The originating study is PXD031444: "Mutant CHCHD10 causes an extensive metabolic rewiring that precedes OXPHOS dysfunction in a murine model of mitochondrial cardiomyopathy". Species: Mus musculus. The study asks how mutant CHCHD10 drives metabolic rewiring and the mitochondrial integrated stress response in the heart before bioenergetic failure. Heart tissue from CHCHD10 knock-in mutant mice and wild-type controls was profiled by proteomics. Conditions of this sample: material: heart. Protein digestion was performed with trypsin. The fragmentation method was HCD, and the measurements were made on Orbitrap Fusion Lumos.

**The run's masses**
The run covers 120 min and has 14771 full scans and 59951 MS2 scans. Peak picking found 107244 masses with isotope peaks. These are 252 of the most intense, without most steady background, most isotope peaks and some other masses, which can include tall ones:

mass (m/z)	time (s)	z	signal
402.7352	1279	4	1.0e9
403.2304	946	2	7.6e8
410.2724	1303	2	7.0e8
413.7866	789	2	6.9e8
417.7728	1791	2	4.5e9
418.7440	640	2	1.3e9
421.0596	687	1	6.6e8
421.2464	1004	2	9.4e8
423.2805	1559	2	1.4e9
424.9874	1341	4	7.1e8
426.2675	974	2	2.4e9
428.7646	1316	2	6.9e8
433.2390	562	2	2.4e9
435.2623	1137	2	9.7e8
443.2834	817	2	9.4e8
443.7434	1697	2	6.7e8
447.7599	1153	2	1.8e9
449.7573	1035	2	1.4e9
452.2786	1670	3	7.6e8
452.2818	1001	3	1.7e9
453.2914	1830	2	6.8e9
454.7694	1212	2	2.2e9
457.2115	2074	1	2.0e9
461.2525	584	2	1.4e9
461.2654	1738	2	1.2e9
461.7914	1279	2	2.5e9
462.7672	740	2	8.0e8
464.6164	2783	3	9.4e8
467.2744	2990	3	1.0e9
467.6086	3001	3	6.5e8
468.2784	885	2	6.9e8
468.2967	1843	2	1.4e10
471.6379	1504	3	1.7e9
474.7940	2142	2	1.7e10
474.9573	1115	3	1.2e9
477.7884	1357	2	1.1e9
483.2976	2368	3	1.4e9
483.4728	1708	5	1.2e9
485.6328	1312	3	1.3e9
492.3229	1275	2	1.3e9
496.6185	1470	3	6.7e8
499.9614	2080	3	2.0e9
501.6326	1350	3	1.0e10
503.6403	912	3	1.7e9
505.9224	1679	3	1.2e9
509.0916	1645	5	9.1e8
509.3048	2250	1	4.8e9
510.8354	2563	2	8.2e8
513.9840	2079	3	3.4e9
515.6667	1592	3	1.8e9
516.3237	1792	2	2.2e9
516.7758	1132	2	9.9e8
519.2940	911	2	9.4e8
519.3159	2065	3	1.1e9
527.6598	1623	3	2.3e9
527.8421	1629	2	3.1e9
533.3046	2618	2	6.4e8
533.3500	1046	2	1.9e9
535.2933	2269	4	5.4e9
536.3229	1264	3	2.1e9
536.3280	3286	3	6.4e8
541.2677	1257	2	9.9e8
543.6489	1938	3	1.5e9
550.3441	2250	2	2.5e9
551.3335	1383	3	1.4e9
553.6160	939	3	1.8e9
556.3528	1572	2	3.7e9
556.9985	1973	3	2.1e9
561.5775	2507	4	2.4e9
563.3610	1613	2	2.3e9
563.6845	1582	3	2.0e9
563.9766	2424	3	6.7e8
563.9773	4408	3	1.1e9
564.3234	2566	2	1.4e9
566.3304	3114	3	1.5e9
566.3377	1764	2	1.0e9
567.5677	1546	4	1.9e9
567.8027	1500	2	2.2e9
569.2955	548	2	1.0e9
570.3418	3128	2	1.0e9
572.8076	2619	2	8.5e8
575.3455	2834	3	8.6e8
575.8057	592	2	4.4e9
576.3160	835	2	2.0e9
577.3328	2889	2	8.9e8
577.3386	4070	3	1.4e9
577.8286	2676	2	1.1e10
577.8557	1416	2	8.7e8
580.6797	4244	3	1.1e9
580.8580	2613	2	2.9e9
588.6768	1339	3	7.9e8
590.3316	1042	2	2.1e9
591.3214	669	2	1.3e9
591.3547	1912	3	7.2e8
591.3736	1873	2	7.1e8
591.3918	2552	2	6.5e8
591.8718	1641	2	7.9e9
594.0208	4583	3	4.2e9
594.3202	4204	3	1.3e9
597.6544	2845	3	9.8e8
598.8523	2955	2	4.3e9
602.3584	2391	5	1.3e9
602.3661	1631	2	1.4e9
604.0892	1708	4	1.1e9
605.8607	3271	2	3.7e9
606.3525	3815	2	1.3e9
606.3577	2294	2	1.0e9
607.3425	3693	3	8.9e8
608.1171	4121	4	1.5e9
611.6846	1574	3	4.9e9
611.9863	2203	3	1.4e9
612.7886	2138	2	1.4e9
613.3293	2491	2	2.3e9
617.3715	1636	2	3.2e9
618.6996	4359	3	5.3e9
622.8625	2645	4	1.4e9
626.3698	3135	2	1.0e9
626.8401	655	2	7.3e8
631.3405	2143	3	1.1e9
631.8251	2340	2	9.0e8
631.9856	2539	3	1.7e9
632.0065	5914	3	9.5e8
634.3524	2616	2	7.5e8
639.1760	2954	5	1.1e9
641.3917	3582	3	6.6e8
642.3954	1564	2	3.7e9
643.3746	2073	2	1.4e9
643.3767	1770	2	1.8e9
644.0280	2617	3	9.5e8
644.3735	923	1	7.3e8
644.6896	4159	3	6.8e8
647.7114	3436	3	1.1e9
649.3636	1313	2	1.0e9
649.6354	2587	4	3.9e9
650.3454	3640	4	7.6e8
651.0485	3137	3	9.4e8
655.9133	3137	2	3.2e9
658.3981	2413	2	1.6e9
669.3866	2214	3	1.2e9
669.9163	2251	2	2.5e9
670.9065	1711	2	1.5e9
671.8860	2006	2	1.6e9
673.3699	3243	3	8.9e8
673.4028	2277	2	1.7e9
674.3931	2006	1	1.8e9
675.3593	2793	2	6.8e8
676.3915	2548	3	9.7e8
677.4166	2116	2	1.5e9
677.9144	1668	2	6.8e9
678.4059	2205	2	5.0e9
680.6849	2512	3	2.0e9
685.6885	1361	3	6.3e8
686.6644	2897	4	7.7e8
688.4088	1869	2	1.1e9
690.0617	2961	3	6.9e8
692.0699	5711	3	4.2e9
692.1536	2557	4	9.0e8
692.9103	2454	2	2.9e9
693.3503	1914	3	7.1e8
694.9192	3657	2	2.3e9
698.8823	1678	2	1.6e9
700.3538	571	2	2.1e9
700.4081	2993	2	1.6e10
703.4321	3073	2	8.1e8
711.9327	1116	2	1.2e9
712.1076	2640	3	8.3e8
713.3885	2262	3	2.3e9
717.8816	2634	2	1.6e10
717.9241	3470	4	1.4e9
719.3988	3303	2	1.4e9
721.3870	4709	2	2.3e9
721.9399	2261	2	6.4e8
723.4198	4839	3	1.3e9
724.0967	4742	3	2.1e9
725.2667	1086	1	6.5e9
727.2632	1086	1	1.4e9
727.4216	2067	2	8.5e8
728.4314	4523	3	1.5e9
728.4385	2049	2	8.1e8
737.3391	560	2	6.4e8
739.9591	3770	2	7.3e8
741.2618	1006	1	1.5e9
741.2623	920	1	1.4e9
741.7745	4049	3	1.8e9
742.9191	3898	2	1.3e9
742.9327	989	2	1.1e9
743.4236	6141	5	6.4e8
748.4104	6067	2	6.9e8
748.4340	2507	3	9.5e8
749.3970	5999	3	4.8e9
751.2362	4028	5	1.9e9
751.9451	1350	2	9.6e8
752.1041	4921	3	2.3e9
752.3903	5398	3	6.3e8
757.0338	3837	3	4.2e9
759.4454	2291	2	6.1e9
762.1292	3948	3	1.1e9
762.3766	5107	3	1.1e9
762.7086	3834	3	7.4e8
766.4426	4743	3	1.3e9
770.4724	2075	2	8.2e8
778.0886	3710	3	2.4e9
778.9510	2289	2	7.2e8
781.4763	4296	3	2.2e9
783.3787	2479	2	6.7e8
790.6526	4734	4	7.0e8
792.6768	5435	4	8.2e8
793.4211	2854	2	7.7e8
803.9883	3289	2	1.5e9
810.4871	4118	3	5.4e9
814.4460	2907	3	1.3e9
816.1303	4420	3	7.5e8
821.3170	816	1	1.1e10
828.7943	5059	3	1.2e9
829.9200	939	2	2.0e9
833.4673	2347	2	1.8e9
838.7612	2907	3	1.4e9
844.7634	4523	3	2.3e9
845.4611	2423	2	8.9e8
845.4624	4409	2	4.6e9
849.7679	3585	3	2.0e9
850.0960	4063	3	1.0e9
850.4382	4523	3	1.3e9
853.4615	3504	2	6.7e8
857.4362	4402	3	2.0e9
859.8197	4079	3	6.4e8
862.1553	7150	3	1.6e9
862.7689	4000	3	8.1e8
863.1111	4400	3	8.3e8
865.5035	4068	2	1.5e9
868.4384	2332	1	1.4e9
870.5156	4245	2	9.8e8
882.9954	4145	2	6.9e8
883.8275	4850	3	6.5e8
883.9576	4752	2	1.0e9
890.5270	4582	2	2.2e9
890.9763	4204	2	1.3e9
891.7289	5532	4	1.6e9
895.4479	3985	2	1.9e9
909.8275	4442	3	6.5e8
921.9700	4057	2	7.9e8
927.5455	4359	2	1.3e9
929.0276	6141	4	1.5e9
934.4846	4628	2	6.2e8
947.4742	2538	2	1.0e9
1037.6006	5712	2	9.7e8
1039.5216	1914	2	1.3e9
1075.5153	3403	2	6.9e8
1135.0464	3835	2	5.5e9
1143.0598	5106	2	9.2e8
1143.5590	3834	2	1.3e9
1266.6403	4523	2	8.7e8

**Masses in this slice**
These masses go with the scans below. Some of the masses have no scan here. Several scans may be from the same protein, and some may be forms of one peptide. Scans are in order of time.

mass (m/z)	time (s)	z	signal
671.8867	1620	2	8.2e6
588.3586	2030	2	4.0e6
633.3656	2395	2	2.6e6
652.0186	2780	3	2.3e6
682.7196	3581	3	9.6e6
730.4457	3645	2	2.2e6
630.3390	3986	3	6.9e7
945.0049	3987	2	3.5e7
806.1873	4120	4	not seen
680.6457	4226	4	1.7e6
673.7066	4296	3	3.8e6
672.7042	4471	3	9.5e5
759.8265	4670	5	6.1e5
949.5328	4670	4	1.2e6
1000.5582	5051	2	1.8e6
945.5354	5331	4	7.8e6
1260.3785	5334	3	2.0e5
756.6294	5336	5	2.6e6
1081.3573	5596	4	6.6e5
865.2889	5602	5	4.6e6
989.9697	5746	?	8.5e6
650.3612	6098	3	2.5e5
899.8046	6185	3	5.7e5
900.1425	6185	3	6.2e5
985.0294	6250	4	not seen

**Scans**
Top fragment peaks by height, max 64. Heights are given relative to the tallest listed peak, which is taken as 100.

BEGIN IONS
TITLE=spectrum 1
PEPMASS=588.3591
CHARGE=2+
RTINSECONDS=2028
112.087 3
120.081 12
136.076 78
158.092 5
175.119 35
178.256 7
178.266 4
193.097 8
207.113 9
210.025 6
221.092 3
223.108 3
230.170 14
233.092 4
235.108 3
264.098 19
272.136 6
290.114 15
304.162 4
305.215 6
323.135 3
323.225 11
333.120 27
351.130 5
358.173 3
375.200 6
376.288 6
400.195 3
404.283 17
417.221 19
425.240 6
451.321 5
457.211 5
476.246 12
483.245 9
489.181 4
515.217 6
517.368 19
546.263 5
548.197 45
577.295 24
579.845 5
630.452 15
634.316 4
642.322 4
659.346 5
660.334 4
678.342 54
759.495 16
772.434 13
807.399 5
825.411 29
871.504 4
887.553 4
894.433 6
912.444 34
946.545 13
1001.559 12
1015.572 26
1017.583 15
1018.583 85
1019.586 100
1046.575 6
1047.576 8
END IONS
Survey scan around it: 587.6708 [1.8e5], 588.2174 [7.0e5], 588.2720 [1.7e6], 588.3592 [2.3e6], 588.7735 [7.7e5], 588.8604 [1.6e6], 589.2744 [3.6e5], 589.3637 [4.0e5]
Top hit: (+304.21)-VLIEQNR (tentative); else (+304.21)-VLLEQNR (tentative)
Protein: Constitutive coactivator of peroxisome proliferator-activated receptor gamma (Fam120b, Q6RI63) (or a close relative)
Annotation for the leading candidate:
175.119  y1
517.368  b2
417.221  y3
404.283  b1
759.495  b4
630.452  b3
772.434  y6
305.215  tag ion
376.288  a1
272.136  y2-NH3
579.845  precursor-NH3 2+
158.092  y1-NH3
659.346  y5
546.263  y4
642.322  y5-NH3
887.553  b5
400.195  y3-NH3
112.087  imm R-NH3

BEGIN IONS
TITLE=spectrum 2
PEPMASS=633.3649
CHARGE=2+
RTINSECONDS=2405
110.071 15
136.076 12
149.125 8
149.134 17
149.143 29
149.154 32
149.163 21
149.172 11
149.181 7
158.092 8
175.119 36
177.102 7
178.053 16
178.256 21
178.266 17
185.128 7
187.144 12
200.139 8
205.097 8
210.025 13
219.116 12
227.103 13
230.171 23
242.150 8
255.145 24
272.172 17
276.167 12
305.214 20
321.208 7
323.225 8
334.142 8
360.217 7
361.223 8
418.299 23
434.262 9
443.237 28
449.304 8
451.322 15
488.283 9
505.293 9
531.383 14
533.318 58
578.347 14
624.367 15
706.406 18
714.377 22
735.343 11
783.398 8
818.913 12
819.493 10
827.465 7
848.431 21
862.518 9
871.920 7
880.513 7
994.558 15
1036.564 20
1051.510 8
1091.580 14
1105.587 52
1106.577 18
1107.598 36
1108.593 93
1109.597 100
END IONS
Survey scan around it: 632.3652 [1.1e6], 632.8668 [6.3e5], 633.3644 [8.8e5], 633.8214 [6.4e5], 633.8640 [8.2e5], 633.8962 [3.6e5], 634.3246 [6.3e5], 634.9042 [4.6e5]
Top hit: (+304.21)-LIYEGNPR (firm)
Protein: Pyridine nucleotide-disulfide oxidoreductase domain-containing protein 1 (Pyroxd1, Q3TMV7)
Annotation:
175.119  y1
443.237  y4
255.145  y2-NH3
418.299  b1
848.431  y7
305.214  tag ion
272.172  y2
994.558  b6
531.383  b2
136.076  imm Y
735.343  y6
158.092  y1-NH3
880.513  b5

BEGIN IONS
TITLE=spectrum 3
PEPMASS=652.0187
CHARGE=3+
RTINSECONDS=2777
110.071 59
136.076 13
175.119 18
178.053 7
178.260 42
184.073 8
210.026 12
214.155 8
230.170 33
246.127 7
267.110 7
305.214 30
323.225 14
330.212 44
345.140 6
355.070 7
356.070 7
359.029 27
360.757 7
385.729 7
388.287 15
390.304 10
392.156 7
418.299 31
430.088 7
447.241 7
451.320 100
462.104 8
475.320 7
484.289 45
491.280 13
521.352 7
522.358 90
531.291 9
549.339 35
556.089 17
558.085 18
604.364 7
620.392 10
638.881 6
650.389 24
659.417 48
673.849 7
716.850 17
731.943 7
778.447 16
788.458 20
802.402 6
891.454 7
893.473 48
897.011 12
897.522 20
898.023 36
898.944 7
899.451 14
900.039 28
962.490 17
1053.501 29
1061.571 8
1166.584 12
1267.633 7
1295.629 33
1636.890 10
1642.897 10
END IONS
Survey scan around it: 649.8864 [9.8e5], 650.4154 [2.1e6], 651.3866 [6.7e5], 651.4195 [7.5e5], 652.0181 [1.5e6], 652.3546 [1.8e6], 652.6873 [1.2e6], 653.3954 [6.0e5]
Top hit: (+304.21)-LMTQDC(+57.02)LEHAK(+304.21) (firm)
Protein: Coagulation factor VII (F7, P70375)
Annotation:
451.320  y1
522.358  y2
110.071  imm H
659.417  y3
893.473  b5
330.212  y3 2+
549.339  b2
1295.629  b8
418.299  b1
305.214  tag ion
1053.501  b6
650.389  b3
788.458  y4
716.850  b9 2+
778.447  b4
1166.584  b7
390.304  a1
531.291  y6 2+
1061.571  y6
267.110  int. EH
385.729  y4-H2O 2+
1267.633  a8
345.140  int. TQD

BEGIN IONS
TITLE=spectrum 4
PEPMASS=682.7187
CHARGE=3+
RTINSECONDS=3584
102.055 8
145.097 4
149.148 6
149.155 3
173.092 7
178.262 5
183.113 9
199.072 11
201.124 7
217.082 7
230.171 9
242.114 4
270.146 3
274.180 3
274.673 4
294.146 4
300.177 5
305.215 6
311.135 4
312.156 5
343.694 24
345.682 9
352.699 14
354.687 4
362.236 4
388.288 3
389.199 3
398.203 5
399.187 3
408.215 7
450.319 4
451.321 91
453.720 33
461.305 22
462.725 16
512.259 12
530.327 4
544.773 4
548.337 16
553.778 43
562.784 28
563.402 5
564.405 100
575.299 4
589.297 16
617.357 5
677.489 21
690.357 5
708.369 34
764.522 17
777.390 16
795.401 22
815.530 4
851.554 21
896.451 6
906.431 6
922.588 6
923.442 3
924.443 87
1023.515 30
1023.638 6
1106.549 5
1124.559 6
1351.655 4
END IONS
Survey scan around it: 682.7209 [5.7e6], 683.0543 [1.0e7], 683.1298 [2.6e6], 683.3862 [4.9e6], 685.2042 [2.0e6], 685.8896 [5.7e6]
Top hit: (+304.21)-GVSC(+57.02)SEVTASSLIK(+304.21) (firm)
Protein: Beta-adducin (Add2, Q9QYB8)
Annotation:
564.405  y2
451.321  y1
924.443  b6
708.369  b4
1023.515  b7
795.401  b5
461.305  b2
851.554  y5
677.489  y3
764.522  y4
548.337  b3
777.390  b5-H2O
199.072  int. SE-H2O
183.113  int. VT-H2O
102.055  imm E
173.092  int. TA
201.124  int. VT
217.082  int. SE
922.588  y6
305.215  tag ion
896.451  a6
1023.638  y7
1124.559  b8
906.431  b6-H2O
1106.549  b8-H2O
690.357  b4-H2O
1351.655  b11-H2O
362.236  b1
530.327  b3-H2O
145.097  int. TA-CO

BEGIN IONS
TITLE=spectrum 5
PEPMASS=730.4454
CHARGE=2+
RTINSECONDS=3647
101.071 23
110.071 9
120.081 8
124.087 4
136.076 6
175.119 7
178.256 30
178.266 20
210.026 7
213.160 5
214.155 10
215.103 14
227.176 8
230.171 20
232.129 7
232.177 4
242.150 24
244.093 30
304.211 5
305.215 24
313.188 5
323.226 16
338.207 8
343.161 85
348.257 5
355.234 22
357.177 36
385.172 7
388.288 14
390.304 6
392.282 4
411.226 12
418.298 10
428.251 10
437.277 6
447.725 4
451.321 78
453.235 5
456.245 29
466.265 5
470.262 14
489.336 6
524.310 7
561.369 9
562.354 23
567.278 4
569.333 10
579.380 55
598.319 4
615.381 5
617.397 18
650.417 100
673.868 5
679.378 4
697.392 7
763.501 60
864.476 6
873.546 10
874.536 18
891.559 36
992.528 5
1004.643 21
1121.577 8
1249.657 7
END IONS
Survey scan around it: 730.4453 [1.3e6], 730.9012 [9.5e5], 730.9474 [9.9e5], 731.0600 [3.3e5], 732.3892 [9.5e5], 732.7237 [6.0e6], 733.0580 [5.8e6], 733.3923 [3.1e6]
Top hit: VDQLLQLAQK(+304.21) (firm)
Protein: ATP-binding cassette sub-family B member 10, mitochondrial (Abcb10, Q9JI39)
Annotation:
650.417  y3
343.161  b3
451.321  y1
763.501  y4
579.380  y2
891.559  y5
357.177  int. DQL
244.093  int. DQ
456.245  b4
242.150  int. QL
305.215  tag ion
562.354  y2-NH3
101.071  imm Q
355.234  int. QLL
1004.643  y6
874.536  y5-NH3
470.262  int. DQLL
215.103  b2
214.155  int. QL-CO
428.251  a4
569.333  b5
561.369  y2-H2O
227.176  int. LL
697.392  b6
864.476  b8-NH3
313.188  int. QLA
679.378  b6-H2O

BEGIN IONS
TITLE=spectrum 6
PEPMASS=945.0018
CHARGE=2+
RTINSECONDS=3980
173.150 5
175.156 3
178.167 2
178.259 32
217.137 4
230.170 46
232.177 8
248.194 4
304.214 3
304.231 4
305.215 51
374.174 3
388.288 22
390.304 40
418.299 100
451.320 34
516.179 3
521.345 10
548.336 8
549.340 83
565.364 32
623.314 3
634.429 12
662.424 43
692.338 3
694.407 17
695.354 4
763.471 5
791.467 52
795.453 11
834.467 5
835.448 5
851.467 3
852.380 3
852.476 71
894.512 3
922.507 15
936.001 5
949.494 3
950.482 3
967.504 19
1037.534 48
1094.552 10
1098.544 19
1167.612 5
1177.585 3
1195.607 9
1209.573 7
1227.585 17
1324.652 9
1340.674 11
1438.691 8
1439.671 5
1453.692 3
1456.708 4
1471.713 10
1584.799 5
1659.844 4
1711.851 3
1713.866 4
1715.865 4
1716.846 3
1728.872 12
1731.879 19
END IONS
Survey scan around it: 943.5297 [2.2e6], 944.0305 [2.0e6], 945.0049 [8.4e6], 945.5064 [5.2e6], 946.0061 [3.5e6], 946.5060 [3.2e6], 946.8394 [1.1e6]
Top hit: (+304.21)-LMIEMDGTENK(+304.21) (firm)
Protein: Alpha-enolase (Eno1, P17182)
Annotation:
418.299  b1
549.340  b2
852.476  y5
791.467  b4
305.215  tag ion
1037.534  b6
662.424  b3
390.304  a1
451.320  y1
565.364  y2
967.504  y6
1098.544  y7
1227.585  y8
694.407  y3
922.507  b5
634.429  a3
1340.674  y9
795.453  y4
521.345  a2
1471.713  y10
1094.552  b7
1324.652  b9
1195.607  b8
1438.691  b10
548.336  y2-NH3
1209.573  y8-H2O
763.471  a4
835.448  y5-NH3
1167.612  a8
834.467  y5-H2O
936.001  precursor-H2O 2+
894.512  a5
950.482  y6-NH3
374.174  int. MIE
1177.585  b8-H2O
1453.692  y10-H2O
949.494  y6-H2O

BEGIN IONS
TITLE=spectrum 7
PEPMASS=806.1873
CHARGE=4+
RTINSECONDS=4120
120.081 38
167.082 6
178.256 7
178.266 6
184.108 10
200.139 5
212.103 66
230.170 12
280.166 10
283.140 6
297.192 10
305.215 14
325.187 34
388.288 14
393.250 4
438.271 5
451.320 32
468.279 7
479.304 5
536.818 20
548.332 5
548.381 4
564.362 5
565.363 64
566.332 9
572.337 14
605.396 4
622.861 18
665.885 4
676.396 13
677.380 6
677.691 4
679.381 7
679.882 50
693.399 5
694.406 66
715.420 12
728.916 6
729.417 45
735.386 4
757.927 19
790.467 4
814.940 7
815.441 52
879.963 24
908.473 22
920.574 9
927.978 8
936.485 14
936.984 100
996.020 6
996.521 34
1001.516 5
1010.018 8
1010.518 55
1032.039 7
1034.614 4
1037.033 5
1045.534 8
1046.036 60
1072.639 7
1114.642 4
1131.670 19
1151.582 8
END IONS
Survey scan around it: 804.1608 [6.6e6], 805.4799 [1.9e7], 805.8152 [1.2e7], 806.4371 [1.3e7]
Top hit: (+304.21)-YGK(+304.21)DATNVGDEGGFAPNILENK(+304.21) (firm)
Protein: Alpha-enolase (Eno1, P17182)
Annotation:
936.984  b13 2+
694.406  y3
212.103  int. PN
565.363  y2
1046.036  b15 2+
1010.518  b14 2+
815.441  b10 2+
679.882  b7 2+
729.417  b8 2+
120.081  imm F
325.187  int. PNI
451.320  y1
879.963  b11 2+
908.473  b12 2+
536.818  b4 2+
757.927  b9 2+
1131.670  y7
622.861  b6 2+
572.337  b5 2+
305.215  tag ion
676.396  y3-H2O
184.108  int. PN-CO
920.574  y5
927.978  b13-H2O 2+
1151.582  b17 2+
468.279  b1
1072.639  b4
677.380  y3-NH3
283.140  int. APN
548.332  y2-NH3
1037.033  b15-H2O 2+
1001.516  b14-H2O 2+
438.271  int. PNIL
479.304  b3 2+
1114.642  y7-NH3
790.467  y4-NH3
1034.614  y6

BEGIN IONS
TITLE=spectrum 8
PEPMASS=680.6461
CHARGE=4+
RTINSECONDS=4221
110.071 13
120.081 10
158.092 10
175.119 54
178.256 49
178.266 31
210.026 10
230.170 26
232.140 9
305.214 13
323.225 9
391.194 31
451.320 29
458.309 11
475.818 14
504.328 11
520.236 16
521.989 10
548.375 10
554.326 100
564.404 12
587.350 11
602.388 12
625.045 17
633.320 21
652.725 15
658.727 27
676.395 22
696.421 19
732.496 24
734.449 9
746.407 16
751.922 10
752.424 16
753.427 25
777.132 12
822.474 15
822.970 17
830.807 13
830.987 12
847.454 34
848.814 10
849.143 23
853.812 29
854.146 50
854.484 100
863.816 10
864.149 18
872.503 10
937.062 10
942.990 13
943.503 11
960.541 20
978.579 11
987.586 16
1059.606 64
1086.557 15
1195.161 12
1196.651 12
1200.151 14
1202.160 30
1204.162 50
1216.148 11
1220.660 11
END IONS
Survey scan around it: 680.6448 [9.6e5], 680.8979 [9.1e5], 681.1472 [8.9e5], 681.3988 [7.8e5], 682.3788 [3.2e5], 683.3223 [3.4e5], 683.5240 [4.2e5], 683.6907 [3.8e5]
Top hit: (+304.21)-NVK(+304.21)GPVREGDVLTLLESER (firm)
Protein: Small ribosomal subunit protein eS28 (Rps28, P62858)
Annotation:
554.326  b10 3+
1059.606  y9
175.119  y1
847.454  y7
391.194  y3
658.727  b13 3+
676.395  precursor-NH3 4+
633.320  y5
960.541  y8
696.421  b14 3+
625.045  b12 3+
822.970  b10-NH3 2+ isotope
520.236  y4
746.407  y6
987.586  b13 2+
822.474  b10-NH3 2+
475.818  b3 2+
305.214  tag ion
602.388  b6 2+
830.987  b10 2+
777.132  b16 3+
587.350  b11 3+
504.328  b4 2+
978.579  b13-H2O 2+
943.503  y8-NH3
937.062  b12 2+
158.092  y1-NH3

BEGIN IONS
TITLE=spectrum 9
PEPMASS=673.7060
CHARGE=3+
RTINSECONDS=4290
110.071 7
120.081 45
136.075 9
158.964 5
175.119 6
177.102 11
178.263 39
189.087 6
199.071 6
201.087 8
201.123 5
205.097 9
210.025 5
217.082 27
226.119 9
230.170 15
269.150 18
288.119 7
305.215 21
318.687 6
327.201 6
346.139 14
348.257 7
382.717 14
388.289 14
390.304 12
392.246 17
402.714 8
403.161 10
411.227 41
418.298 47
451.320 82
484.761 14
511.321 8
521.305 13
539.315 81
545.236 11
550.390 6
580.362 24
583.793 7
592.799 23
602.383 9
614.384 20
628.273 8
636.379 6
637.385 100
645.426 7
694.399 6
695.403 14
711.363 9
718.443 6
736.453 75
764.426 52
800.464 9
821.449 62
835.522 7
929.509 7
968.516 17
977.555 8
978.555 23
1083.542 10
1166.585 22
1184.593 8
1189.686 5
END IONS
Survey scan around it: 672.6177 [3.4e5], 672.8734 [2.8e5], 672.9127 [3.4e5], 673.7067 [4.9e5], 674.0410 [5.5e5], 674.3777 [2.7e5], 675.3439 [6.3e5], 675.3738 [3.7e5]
Top hit: (+304.21)-SFPQGFDTVVGEK(+304.21) (firm)
Protein: ATP-binding cassette sub-family B member 10, mitochondrial (Abcb10, Q9JI39)
Annotation:
637.385  y3
451.320  y1
539.315  b2
736.453  y4
821.449  b5
764.426  b4
120.081  imm F
217.082  int. DT
580.362  y2
1166.585  b8-H2O
305.215  tag ion
392.246  b1
968.516  b6
521.305  b2-H2O
177.102  int. GF-CO
545.236  int. PQGFD
1083.542  b7
226.119  int. PQ
205.097  int. GF
1184.593  b8
511.321  a2
835.522  y5
199.071  int. DT-H2O
189.087  int. DT-CO
718.443  y4-H2O
201.123  int. TV

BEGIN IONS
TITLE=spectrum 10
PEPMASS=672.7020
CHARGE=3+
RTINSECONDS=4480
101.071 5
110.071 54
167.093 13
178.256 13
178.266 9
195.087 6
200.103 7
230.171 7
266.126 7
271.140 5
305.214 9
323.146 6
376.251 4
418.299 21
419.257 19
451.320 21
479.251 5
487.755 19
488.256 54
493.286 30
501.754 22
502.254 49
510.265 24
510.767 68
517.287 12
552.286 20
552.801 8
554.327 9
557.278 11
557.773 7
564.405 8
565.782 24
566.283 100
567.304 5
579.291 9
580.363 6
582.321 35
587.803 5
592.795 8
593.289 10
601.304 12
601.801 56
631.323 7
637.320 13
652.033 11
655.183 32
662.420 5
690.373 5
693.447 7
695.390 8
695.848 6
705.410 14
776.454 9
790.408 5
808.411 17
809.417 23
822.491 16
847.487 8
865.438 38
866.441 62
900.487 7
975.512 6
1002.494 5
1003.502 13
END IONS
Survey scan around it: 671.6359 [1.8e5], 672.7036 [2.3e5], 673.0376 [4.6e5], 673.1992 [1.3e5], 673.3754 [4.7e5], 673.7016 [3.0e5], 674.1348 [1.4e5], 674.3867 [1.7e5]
Top hit: (+304.21)-LPFNEGM(+15.99)VLDEK(+304.21) (good)
Protein: ATP-binding cassette sub-family B member 10, mitochondrial (Abcb10, Q9JI39)
Annotation:
418.299  b1
451.320  y1
305.214  tag ion
695.390  y3
580.363  y2
662.420  b3

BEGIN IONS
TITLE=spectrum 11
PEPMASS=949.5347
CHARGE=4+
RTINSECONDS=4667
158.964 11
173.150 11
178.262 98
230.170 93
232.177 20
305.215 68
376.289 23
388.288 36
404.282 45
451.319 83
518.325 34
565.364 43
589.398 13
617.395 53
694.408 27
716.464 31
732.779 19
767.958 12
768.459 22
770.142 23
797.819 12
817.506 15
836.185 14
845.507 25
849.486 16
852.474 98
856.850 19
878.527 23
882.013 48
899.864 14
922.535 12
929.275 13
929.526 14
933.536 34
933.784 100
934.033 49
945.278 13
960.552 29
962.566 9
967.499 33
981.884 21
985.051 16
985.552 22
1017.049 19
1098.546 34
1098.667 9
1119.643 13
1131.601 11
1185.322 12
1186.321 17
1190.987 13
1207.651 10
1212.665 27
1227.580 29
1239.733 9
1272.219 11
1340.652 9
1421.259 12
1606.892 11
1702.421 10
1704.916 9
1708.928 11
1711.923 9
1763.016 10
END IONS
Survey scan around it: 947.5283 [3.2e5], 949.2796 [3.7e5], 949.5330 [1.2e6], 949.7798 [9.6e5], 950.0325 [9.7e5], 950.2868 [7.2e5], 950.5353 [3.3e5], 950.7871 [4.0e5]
Relative to scan 6, the neutral mass is about 1906.12 Da heavier. Recurring here: that scan's y1, y2, y3, y5, y6, y7 and y8.
Top hit: (+304.21)-VNVVEQEK(+304.21)IDK(+304.21)LM(+15.99)IEMDGTENK(+304.21) (firm)
Protein: Alpha-enolase (Eno1, P17182)
Annotation:
933.784  precursor-CH4SO 4+ isotope
852.474  y5
451.319  y1
305.215  tag ion
617.395  b3
934.033  precursor-CH4SO 4+ 2nd isotope
882.013  b10 2+
404.282  b1
565.364  y2
933.536  precursor-CH4SO 4+
518.325  b2
1098.546  y7
967.499  y6
716.464  b4
1227.580  y8
694.408  y3
845.507  b5
770.142  b12 3+
376.289  a1
985.552  y12-CH4SO 2+ isotope
981.884  b17 3+
856.850  b14 3+
1017.049  y12 2+
985.051  y12-CH4SO 2+
817.506  a5
899.864  b15 3+
945.278  precursor-NH3 4+
589.398  a3
767.958  b8 2+
1606.892  b20-H2O 2+
1763.016  b10

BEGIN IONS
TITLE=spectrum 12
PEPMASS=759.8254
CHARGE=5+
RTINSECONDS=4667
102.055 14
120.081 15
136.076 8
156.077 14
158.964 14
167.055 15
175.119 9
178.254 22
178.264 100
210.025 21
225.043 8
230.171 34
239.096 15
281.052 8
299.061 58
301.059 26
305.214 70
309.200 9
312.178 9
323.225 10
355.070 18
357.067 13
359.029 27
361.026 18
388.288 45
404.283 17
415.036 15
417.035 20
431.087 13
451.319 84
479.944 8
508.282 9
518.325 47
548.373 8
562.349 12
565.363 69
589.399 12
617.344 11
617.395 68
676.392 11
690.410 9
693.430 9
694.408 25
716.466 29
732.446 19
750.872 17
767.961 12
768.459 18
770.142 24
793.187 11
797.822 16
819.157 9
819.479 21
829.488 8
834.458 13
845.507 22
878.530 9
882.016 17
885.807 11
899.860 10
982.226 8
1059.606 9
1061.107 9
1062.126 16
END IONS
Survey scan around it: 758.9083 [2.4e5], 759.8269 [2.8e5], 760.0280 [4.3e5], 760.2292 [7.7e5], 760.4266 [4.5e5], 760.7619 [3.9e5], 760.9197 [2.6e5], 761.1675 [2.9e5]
The same neutral mass as scan 11, at another charge and at about the same time. A modification may sit on another residue here, which would move the fragments between the two sites. Shared peaks include that scan's b4, b5, b8 2+, b10 2+, b12 3+, y1, y2 and y3.
Top hit: (+304.21)-VNVVEQEK(+304.21)IDK(+304.21)LMIEM(+15.99)DGTENK(+304.21) (tentative); else (+304.21)-VNVVEQEK(+304.21)IDK(+304.21)LM(+15.99)IEMDGTENK(+304.21) (tentative)
Protein: Alpha-enolase (Eno1, P17182)
Annotation for the leading candidate:
451.319  y1
305.214  tag ion
565.363  y2
617.395  b3
518.325  b2
716.466  b4
694.408  y3
770.142  b12 3+
845.507  b5
732.446  b11 3+
768.459  b8 2+ isotope
882.016  b10 2+
404.283  b1
102.055  imm E
834.458  y5-H2O
767.961  b8 2+
589.399  a3
676.392  y3-H2O
690.410  int. QEK(+304.21)

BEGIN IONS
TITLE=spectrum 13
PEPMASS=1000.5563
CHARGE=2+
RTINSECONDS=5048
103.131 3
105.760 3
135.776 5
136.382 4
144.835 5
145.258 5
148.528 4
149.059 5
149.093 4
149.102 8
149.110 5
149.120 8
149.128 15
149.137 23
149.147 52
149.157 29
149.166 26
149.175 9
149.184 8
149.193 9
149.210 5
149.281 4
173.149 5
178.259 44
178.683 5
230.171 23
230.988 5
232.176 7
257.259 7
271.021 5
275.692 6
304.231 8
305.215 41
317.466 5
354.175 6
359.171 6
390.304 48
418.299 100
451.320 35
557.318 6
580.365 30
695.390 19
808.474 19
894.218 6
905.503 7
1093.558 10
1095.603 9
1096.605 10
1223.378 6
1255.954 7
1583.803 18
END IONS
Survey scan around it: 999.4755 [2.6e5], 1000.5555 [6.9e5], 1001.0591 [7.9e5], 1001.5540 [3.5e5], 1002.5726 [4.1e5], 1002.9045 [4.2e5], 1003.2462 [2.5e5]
Compared with scan 10, this peptide measures about 15.99 Da lighter. Shared peaks include that scan's b1, y1, y2 and y3.
Top hit: (+304.21)-LPFNEGMVLDEK(+304.21) (firm)
Protein: ATP-binding cassette sub-family B member 10, mitochondrial (Abcb10, Q9JI39)
Annotation:
418.299  b1
390.304  a1
305.215  tag ion
451.320  y1
580.365  y2
695.390  y3
808.474  y4
1093.558  b7
1096.605  y7 isotope
1095.603  y7
905.503  b5
359.171  int. PFN

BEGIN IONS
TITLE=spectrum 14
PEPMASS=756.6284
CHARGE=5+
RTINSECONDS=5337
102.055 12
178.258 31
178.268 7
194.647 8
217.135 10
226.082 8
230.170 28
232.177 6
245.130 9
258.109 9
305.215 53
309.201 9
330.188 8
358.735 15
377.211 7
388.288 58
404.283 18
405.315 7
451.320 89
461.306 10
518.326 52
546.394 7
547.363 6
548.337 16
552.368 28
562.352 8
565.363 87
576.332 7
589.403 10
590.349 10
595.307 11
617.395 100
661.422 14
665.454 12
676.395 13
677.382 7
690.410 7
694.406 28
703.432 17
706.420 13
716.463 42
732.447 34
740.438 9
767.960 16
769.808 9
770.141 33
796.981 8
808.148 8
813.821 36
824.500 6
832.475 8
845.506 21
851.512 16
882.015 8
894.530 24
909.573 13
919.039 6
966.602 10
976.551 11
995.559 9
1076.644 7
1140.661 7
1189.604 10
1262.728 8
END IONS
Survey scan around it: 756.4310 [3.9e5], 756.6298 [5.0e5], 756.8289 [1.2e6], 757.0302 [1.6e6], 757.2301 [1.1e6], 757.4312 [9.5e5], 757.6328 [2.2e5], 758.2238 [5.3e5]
Relative to scan 11, the neutral mass is about 16.00 Da lighter. Recurring here: scan 11's b4, b5, b8 2+, b10 2+, b12 3+, y1, y2 and y3. Shifted by that mass, divided by the ion's charge: scan 11's b14 3+ to 851.512, b15 3+ to 894.530, b17 3+ to 976.551.
Top hit: (+304.21)-VNVVEQEK(+304.21)IDK(+304.21)LMIEMDGTENK(+304.21) (firm)
Protein: Alpha-enolase (Eno1, P17182)
Annotation:
617.395  b3
451.320  y1
565.363  y2
305.215  tag ion
518.326  b2
716.463  b4
813.821  b13 3+
732.447  b11 3+
770.141  b12 3+
694.406  y3
894.530  b15 3+
845.506  b5
404.283  b1
767.960  b8 2+
548.337  y2-NH3
851.512  b14 3+
661.422  int. K(+304.21)ID
676.395  y3-H2O
102.055  imm E
976.551  b17 3+
589.403  a3
217.135  int. LM-CO
245.130  int. LM
258.109  int. EQ
995.559  b18 3+
562.352  int. EK(+304.21)
882.015  b10 2+
677.382  y3-NH3
546.394  int. K(+304.21)I
690.410  int. QEK(+304.21)
824.500  b9 2+

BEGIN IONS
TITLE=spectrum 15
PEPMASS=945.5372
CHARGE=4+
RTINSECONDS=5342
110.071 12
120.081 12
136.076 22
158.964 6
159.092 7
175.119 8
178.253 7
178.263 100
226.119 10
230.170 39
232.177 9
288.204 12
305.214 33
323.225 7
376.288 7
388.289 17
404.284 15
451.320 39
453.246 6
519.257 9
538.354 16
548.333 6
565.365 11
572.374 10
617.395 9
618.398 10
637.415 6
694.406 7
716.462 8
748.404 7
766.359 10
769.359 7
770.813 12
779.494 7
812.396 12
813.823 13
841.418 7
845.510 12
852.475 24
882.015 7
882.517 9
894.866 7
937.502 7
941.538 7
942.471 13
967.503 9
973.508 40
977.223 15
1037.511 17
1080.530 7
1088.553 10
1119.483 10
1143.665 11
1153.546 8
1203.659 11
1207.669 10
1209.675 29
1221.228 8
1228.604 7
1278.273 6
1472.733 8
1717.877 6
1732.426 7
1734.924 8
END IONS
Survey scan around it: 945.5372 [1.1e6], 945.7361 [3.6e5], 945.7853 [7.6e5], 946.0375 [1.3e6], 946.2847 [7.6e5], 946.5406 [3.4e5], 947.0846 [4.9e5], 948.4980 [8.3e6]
The same neutral mass as scan 14, in a different charge state and at about the same time. The peaks in common include scan 14's b3, b4, b5, b10 2+, b13 3+, y1, y2 and y3.
Top hit: (+304.21)-VNVVEQEK(+304.21)IDK(+304.21)LMIEMDGTENK(+304.21) (firm)
Protein: Alpha-enolase (Eno1, P17182)
Annotation:
451.320  y1
305.214  tag ion
852.475  y5
404.284  b1
813.823  b13 3+
845.510  b5
565.365  y2
967.503  y6
882.517  b10 2+ isotope
617.395  b3
716.462  b4
882.015  b10 2+
694.406  y3
376.288  a1
1080.530  y7-H2O
548.333  y2-NH3

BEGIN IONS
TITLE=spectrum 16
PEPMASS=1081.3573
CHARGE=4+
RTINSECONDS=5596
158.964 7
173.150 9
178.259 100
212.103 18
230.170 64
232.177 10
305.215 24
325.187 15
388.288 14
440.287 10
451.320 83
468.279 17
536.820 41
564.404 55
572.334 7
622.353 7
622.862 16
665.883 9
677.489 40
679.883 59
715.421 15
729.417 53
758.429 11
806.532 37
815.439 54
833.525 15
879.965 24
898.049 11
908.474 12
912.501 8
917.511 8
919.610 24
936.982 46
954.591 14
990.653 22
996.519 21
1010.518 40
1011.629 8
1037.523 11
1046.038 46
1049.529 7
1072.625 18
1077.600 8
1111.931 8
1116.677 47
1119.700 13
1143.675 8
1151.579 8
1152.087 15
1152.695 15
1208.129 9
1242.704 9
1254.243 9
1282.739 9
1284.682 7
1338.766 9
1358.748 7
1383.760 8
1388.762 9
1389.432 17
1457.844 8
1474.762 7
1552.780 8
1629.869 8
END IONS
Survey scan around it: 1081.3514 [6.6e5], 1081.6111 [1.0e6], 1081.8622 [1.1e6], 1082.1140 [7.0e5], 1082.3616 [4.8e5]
Compared with scan 7, this peptide measures about 1100.68 Da heavier. The peaks in common include that scan's b10 2+, b11 2+, b12 2+, b13 2+, b14 2+, b15 2+, b17 2+ and y1.
Top hit: (+304.21)-YGK(+304.21)DATNVGDEGGFAPNILENK(+304.21)EALELLK(+304.21) (firm)
Protein: Alpha-enolase (Eno1, P17182)
Annotation:
451.320  y1
679.883  b7 2+
564.404  y2
815.439  b10 2+
729.417  b8 2+
1116.677  y14 2+
1046.038  b15 2+
936.982  b13 2+
536.820  b4 2+
677.489  y3
1010.518  b14 2+
806.532  y4
305.215  tag ion
919.610  y5
879.965  b11 2+
990.653  y6
212.103  int. PN
1072.625  b4
468.279  b1
622.862  b6 2+
1152.087  b17 2+ isotope
833.525  y9 2+
325.187  int. PNI
954.591  y11 2+
1119.700  y7
908.474  b12 2+
898.049  y10 2+
1037.523  b15-NH3 2+
440.287  a1
1254.243  y17 2+
1282.739  y18 2+
1208.129  b18 2+
1338.766  y19-NH3 2+
1629.869  b10
1143.675  b5
1457.844  b8
1151.579  b17 2+
572.334  b5 2+
1358.748  b7

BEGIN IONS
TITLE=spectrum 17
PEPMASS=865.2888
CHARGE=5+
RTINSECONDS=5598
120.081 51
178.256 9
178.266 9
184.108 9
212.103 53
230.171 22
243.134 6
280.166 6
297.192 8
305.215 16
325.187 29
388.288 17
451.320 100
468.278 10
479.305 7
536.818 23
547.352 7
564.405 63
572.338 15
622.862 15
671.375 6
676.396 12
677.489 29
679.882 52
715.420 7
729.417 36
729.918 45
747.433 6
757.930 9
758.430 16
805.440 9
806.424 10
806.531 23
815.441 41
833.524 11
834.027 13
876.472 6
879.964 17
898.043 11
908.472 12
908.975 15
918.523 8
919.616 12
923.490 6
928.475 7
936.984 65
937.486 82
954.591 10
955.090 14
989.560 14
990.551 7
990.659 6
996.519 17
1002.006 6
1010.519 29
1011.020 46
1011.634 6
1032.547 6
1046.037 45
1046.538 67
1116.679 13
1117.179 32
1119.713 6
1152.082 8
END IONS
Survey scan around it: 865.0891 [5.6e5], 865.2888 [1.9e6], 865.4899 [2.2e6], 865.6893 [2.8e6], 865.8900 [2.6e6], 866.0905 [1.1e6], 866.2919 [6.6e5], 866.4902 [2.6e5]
Same neutral mass as scan 16, at another charge and at about the same time. Recurring here: scan 16's y3, y4, y5, y6, y9 2+, y10 2+, y11 2+ and y14 2+.
Top hit: (+304.21)-YGK(+304.21)DATNVGDEGGFAPNILENK(+304.21)EALELLK(+304.21) (firm)
Protein: Alpha-enolase (Eno1, P17182)
Annotation:
451.320  y1
937.486  b13 2+ isotope
1046.538  b15 2+ isotope
936.984  b13 2+
564.405  y2
212.103  int. PN
679.882  b7 2+
120.081  imm F
1011.020  b14 2+ isotope
1046.037  b15 2+
729.918  b8 2+ isotope
815.441  b10 2+
729.417  b8 2+
1117.179  y14 2+ isotope
677.489  y3
325.187  int. PNI
1010.519  b14 2+
536.818  b4 2+
806.531  y4
879.964  b11 2+
305.215  tag ion
758.430  b9 2+ isotope
908.975  b12 2+ isotope
572.338  b5 2+
622.862  b6 2+
955.090  y11 2+ isotope
834.027  y9 2+ isotope
1116.679  y14 2+
919.616  y5
908.472  b12 2+
676.396  int. ENK(+304.21)
898.043  y10 2+
833.524  y9 2+
468.278  b1
954.591  y11 2+
757.930  b9 2+
805.440  int. ENK(+304.21)E
184.108  int. PN-CO
928.475  b13-NH3 2+
547.352  int. NK(+304.21)
479.305  b3 2+
747.433  int. NK(+304.21)EA
671.375  b7-NH3 2+
990.659  y6
1002.006  b14-NH3 2+
243.134  int. LE

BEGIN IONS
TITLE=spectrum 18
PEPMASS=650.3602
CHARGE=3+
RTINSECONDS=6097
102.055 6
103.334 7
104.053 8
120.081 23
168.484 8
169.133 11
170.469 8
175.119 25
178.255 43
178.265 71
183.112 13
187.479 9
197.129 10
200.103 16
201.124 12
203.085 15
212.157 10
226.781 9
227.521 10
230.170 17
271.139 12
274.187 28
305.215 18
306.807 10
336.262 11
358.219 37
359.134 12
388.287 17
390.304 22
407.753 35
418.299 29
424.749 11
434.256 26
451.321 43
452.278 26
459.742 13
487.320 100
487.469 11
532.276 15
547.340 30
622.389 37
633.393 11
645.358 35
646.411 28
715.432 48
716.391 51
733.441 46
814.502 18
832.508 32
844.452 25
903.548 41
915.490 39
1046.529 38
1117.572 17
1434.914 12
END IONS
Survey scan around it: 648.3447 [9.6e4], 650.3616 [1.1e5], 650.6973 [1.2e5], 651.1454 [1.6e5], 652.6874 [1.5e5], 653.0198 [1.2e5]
Top hit: (+304.21)-EIVSVAMAQALEEVR (firm)
Protein: Golgin subfamily A member 1 (Golga1, Q9CW79)
Annotation:
716.391  y6
715.432  b4-H2O
733.441  b4
903.548  b6
915.490  y8
1046.529  y9
645.358  y5
832.508  b5
547.340  b2
274.187  y2
646.411  b3
434.256  b1
175.119  y1
844.452  y7
814.502  b5-H2O
305.215  tag ion
1117.572  y10
200.103  int. AQ
532.276  y4
203.085  int. AM
271.139  int. AQA
104.053  imm M
102.055  imm E

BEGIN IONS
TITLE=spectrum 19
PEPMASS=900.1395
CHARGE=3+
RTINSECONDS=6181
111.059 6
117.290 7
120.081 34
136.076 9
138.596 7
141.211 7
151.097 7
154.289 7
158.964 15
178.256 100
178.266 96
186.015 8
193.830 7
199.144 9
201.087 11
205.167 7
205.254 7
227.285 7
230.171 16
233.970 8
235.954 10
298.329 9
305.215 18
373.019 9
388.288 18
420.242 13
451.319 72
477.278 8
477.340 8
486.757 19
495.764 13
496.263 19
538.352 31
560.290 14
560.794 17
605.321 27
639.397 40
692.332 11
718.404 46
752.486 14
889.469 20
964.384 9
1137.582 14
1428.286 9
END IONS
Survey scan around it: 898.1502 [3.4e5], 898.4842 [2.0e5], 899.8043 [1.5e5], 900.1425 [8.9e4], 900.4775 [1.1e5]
Top hit: (+304.21)-DNAIGNTFFDAGAAEFLTSK(+304.21) via the M+1 peak (good)
Protein: Pyridine nucleotide-disulfide oxidoreductase domain-containing protein 1 (Pyroxd1, Q3TMV7)
Annotation:
451.319  y1
718.404  b4
639.397  y3
120.081  imm F
538.352  y2
605.321  b3
889.469  b6
305.215  tag ion
1137.582  b8
752.486  y4
420.242  b1

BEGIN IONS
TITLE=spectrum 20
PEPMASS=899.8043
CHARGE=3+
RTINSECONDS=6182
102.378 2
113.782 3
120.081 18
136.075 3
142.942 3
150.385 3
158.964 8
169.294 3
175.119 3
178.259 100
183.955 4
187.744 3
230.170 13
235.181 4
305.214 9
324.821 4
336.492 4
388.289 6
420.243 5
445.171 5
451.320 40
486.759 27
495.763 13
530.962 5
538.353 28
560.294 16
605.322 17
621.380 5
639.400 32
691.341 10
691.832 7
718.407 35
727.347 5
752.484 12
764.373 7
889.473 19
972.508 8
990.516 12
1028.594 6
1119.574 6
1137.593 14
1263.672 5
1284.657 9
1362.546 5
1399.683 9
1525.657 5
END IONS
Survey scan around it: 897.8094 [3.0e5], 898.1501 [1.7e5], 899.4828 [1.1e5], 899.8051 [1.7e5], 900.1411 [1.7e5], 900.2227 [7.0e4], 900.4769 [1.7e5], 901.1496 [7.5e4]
Top hit: (+304.21)-DNAIGNTFFDAGAAEFLTSK(+304.21) (firm)
Protein: Pyridine nucleotide-disulfide oxidoreductase domain-containing protein 1 (Pyroxd1, Q3TMV7)
Annotation:
451.320  y1
718.407  b4
639.400  y3
538.353  y2
889.473  b6
120.081  imm F
605.322  b3
1137.593  b8
990.516  b7
752.484  y4
305.214  tag ion
1399.683  b10
1284.657  b9
972.508  b7-H2O
1028.594  y6
1119.574  b8-H2O
420.243  b1

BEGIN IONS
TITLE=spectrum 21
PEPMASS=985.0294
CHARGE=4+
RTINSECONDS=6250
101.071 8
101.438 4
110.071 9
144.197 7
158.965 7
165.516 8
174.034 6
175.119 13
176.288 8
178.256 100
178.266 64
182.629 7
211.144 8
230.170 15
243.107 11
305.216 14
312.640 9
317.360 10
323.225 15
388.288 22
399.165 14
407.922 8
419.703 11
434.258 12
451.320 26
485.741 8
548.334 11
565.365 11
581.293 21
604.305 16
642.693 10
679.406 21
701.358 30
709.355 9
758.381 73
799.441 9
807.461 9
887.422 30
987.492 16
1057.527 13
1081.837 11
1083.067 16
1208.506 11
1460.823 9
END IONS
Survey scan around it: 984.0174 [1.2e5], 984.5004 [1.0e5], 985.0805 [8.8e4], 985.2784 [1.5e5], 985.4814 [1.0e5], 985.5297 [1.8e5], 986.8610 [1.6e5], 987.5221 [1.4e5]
Top hit: no peptide assigned

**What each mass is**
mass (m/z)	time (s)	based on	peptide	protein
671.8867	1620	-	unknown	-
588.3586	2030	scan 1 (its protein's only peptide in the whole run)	(+304.21)-VLIEQNR (I or L uncertain)	Fam120b (or a close relative) (rests on one peptide)
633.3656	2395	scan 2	(+304.21)-LIYEGNPR	Pyroxd1
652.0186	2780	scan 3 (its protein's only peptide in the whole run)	(+304.21)-LMTQDC(+57.02)LEHAK(+304.21)	F7 (rests on one peptide)
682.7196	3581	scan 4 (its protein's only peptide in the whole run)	(+304.21)-GVSC(+57.02)SEVTASSLIK(+304.21)	Add2 (rests on one peptide)
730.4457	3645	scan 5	VDQLLQLAQK(+304.21)	Abcb10
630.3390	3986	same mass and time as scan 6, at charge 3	(+304.21)-LMIEMDGTENK(+304.21)	Eno1
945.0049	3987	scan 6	(+304.21)-LMIEMDGTENK(+304.21)	Eno1
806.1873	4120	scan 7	(+304.21)-YGK(+304.21)DATNVGDEGGFAPNILENK(+304.21)	Eno1
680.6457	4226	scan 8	(+304.21)-NVK(+304.21)GPVREGDVLTLLESER	Rps28
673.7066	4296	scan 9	(+304.21)-SFPQGFDTVVGEK(+304.21)	Abcb10
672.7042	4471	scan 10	(+304.21)-LPFNEGM(+15.99)VLDEK(+304.21)	Abcb10
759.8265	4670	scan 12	(+304.21)-VNVVEQEK(+304.21)IDK(+304.21)LMIEM(+15.99)DGTENK(+304.21) (site uncertain)	Eno1
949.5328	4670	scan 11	(+304.21)-VNVVEQEK(+304.21)IDK(+304.21)LM(+15.99)IEMDGTENK(+304.21)	Eno1
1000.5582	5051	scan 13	(+304.21)-LPFNEGMVLDEK(+304.21)	Abcb10
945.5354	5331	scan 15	(+304.21)-VNVVEQEK(+304.21)IDK(+304.21)LMIEMDGTENK(+304.21)	Eno1
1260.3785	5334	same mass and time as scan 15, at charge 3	(+304.21)-VNVVEQEK(+304.21)IDK(+304.21)LMIEMDGTENK(+304.21)	Eno1
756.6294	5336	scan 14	(+304.21)-VNVVEQEK(+304.21)IDK(+304.21)LMIEMDGTENK(+304.21)	Eno1
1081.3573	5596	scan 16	(+304.21)-YGK(+304.21)DATNVGDEGGFAPNILENK(+304.21)EALELLK(+304.21)	Eno1
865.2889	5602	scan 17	(+304.21)-YGK(+304.21)DATNVGDEGGFAPNILENK(+304.21)EALELLK(+304.21)	Eno1
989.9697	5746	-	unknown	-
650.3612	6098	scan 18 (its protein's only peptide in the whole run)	(+304.21)-EIVSVAMAQALEEVR	Golga1 (rests on one peptide)
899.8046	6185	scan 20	(+304.21)-DNAIGNTFFDAGAAEFLTSK(+304.21)	Pyroxd1
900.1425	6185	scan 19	(+304.21)-DNAIGNTFFDAGAAEFLTSK(+304.21) via the M+1 peak	Pyroxd1
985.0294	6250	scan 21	unknown	-

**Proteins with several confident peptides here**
- Scans 2, 19 and 20: 2 peptides of Pyridine nucleotide-disulfide oxidoreductase domain-containing protein 1 (Pyroxd1, Q3TMV7). These scans cover residues 117-124 and 174-193 of its 498 residues.
- Scans 5, 9, 10 and 13: 3 peptides of ATP-binding cassette sub-family B member 10, mitochondrial (Abcb10, Q9JI39). These scans cover residues 346-355, 440-451 and 583-595 of its 715 residues.
- Scans 6, 7, 11, 12, 14, 15, 16 and 17: 4 peptides of Alpha-enolase (Eno1, P17182). These scans cover residues 82-103 and 200-228 of its 434 residues.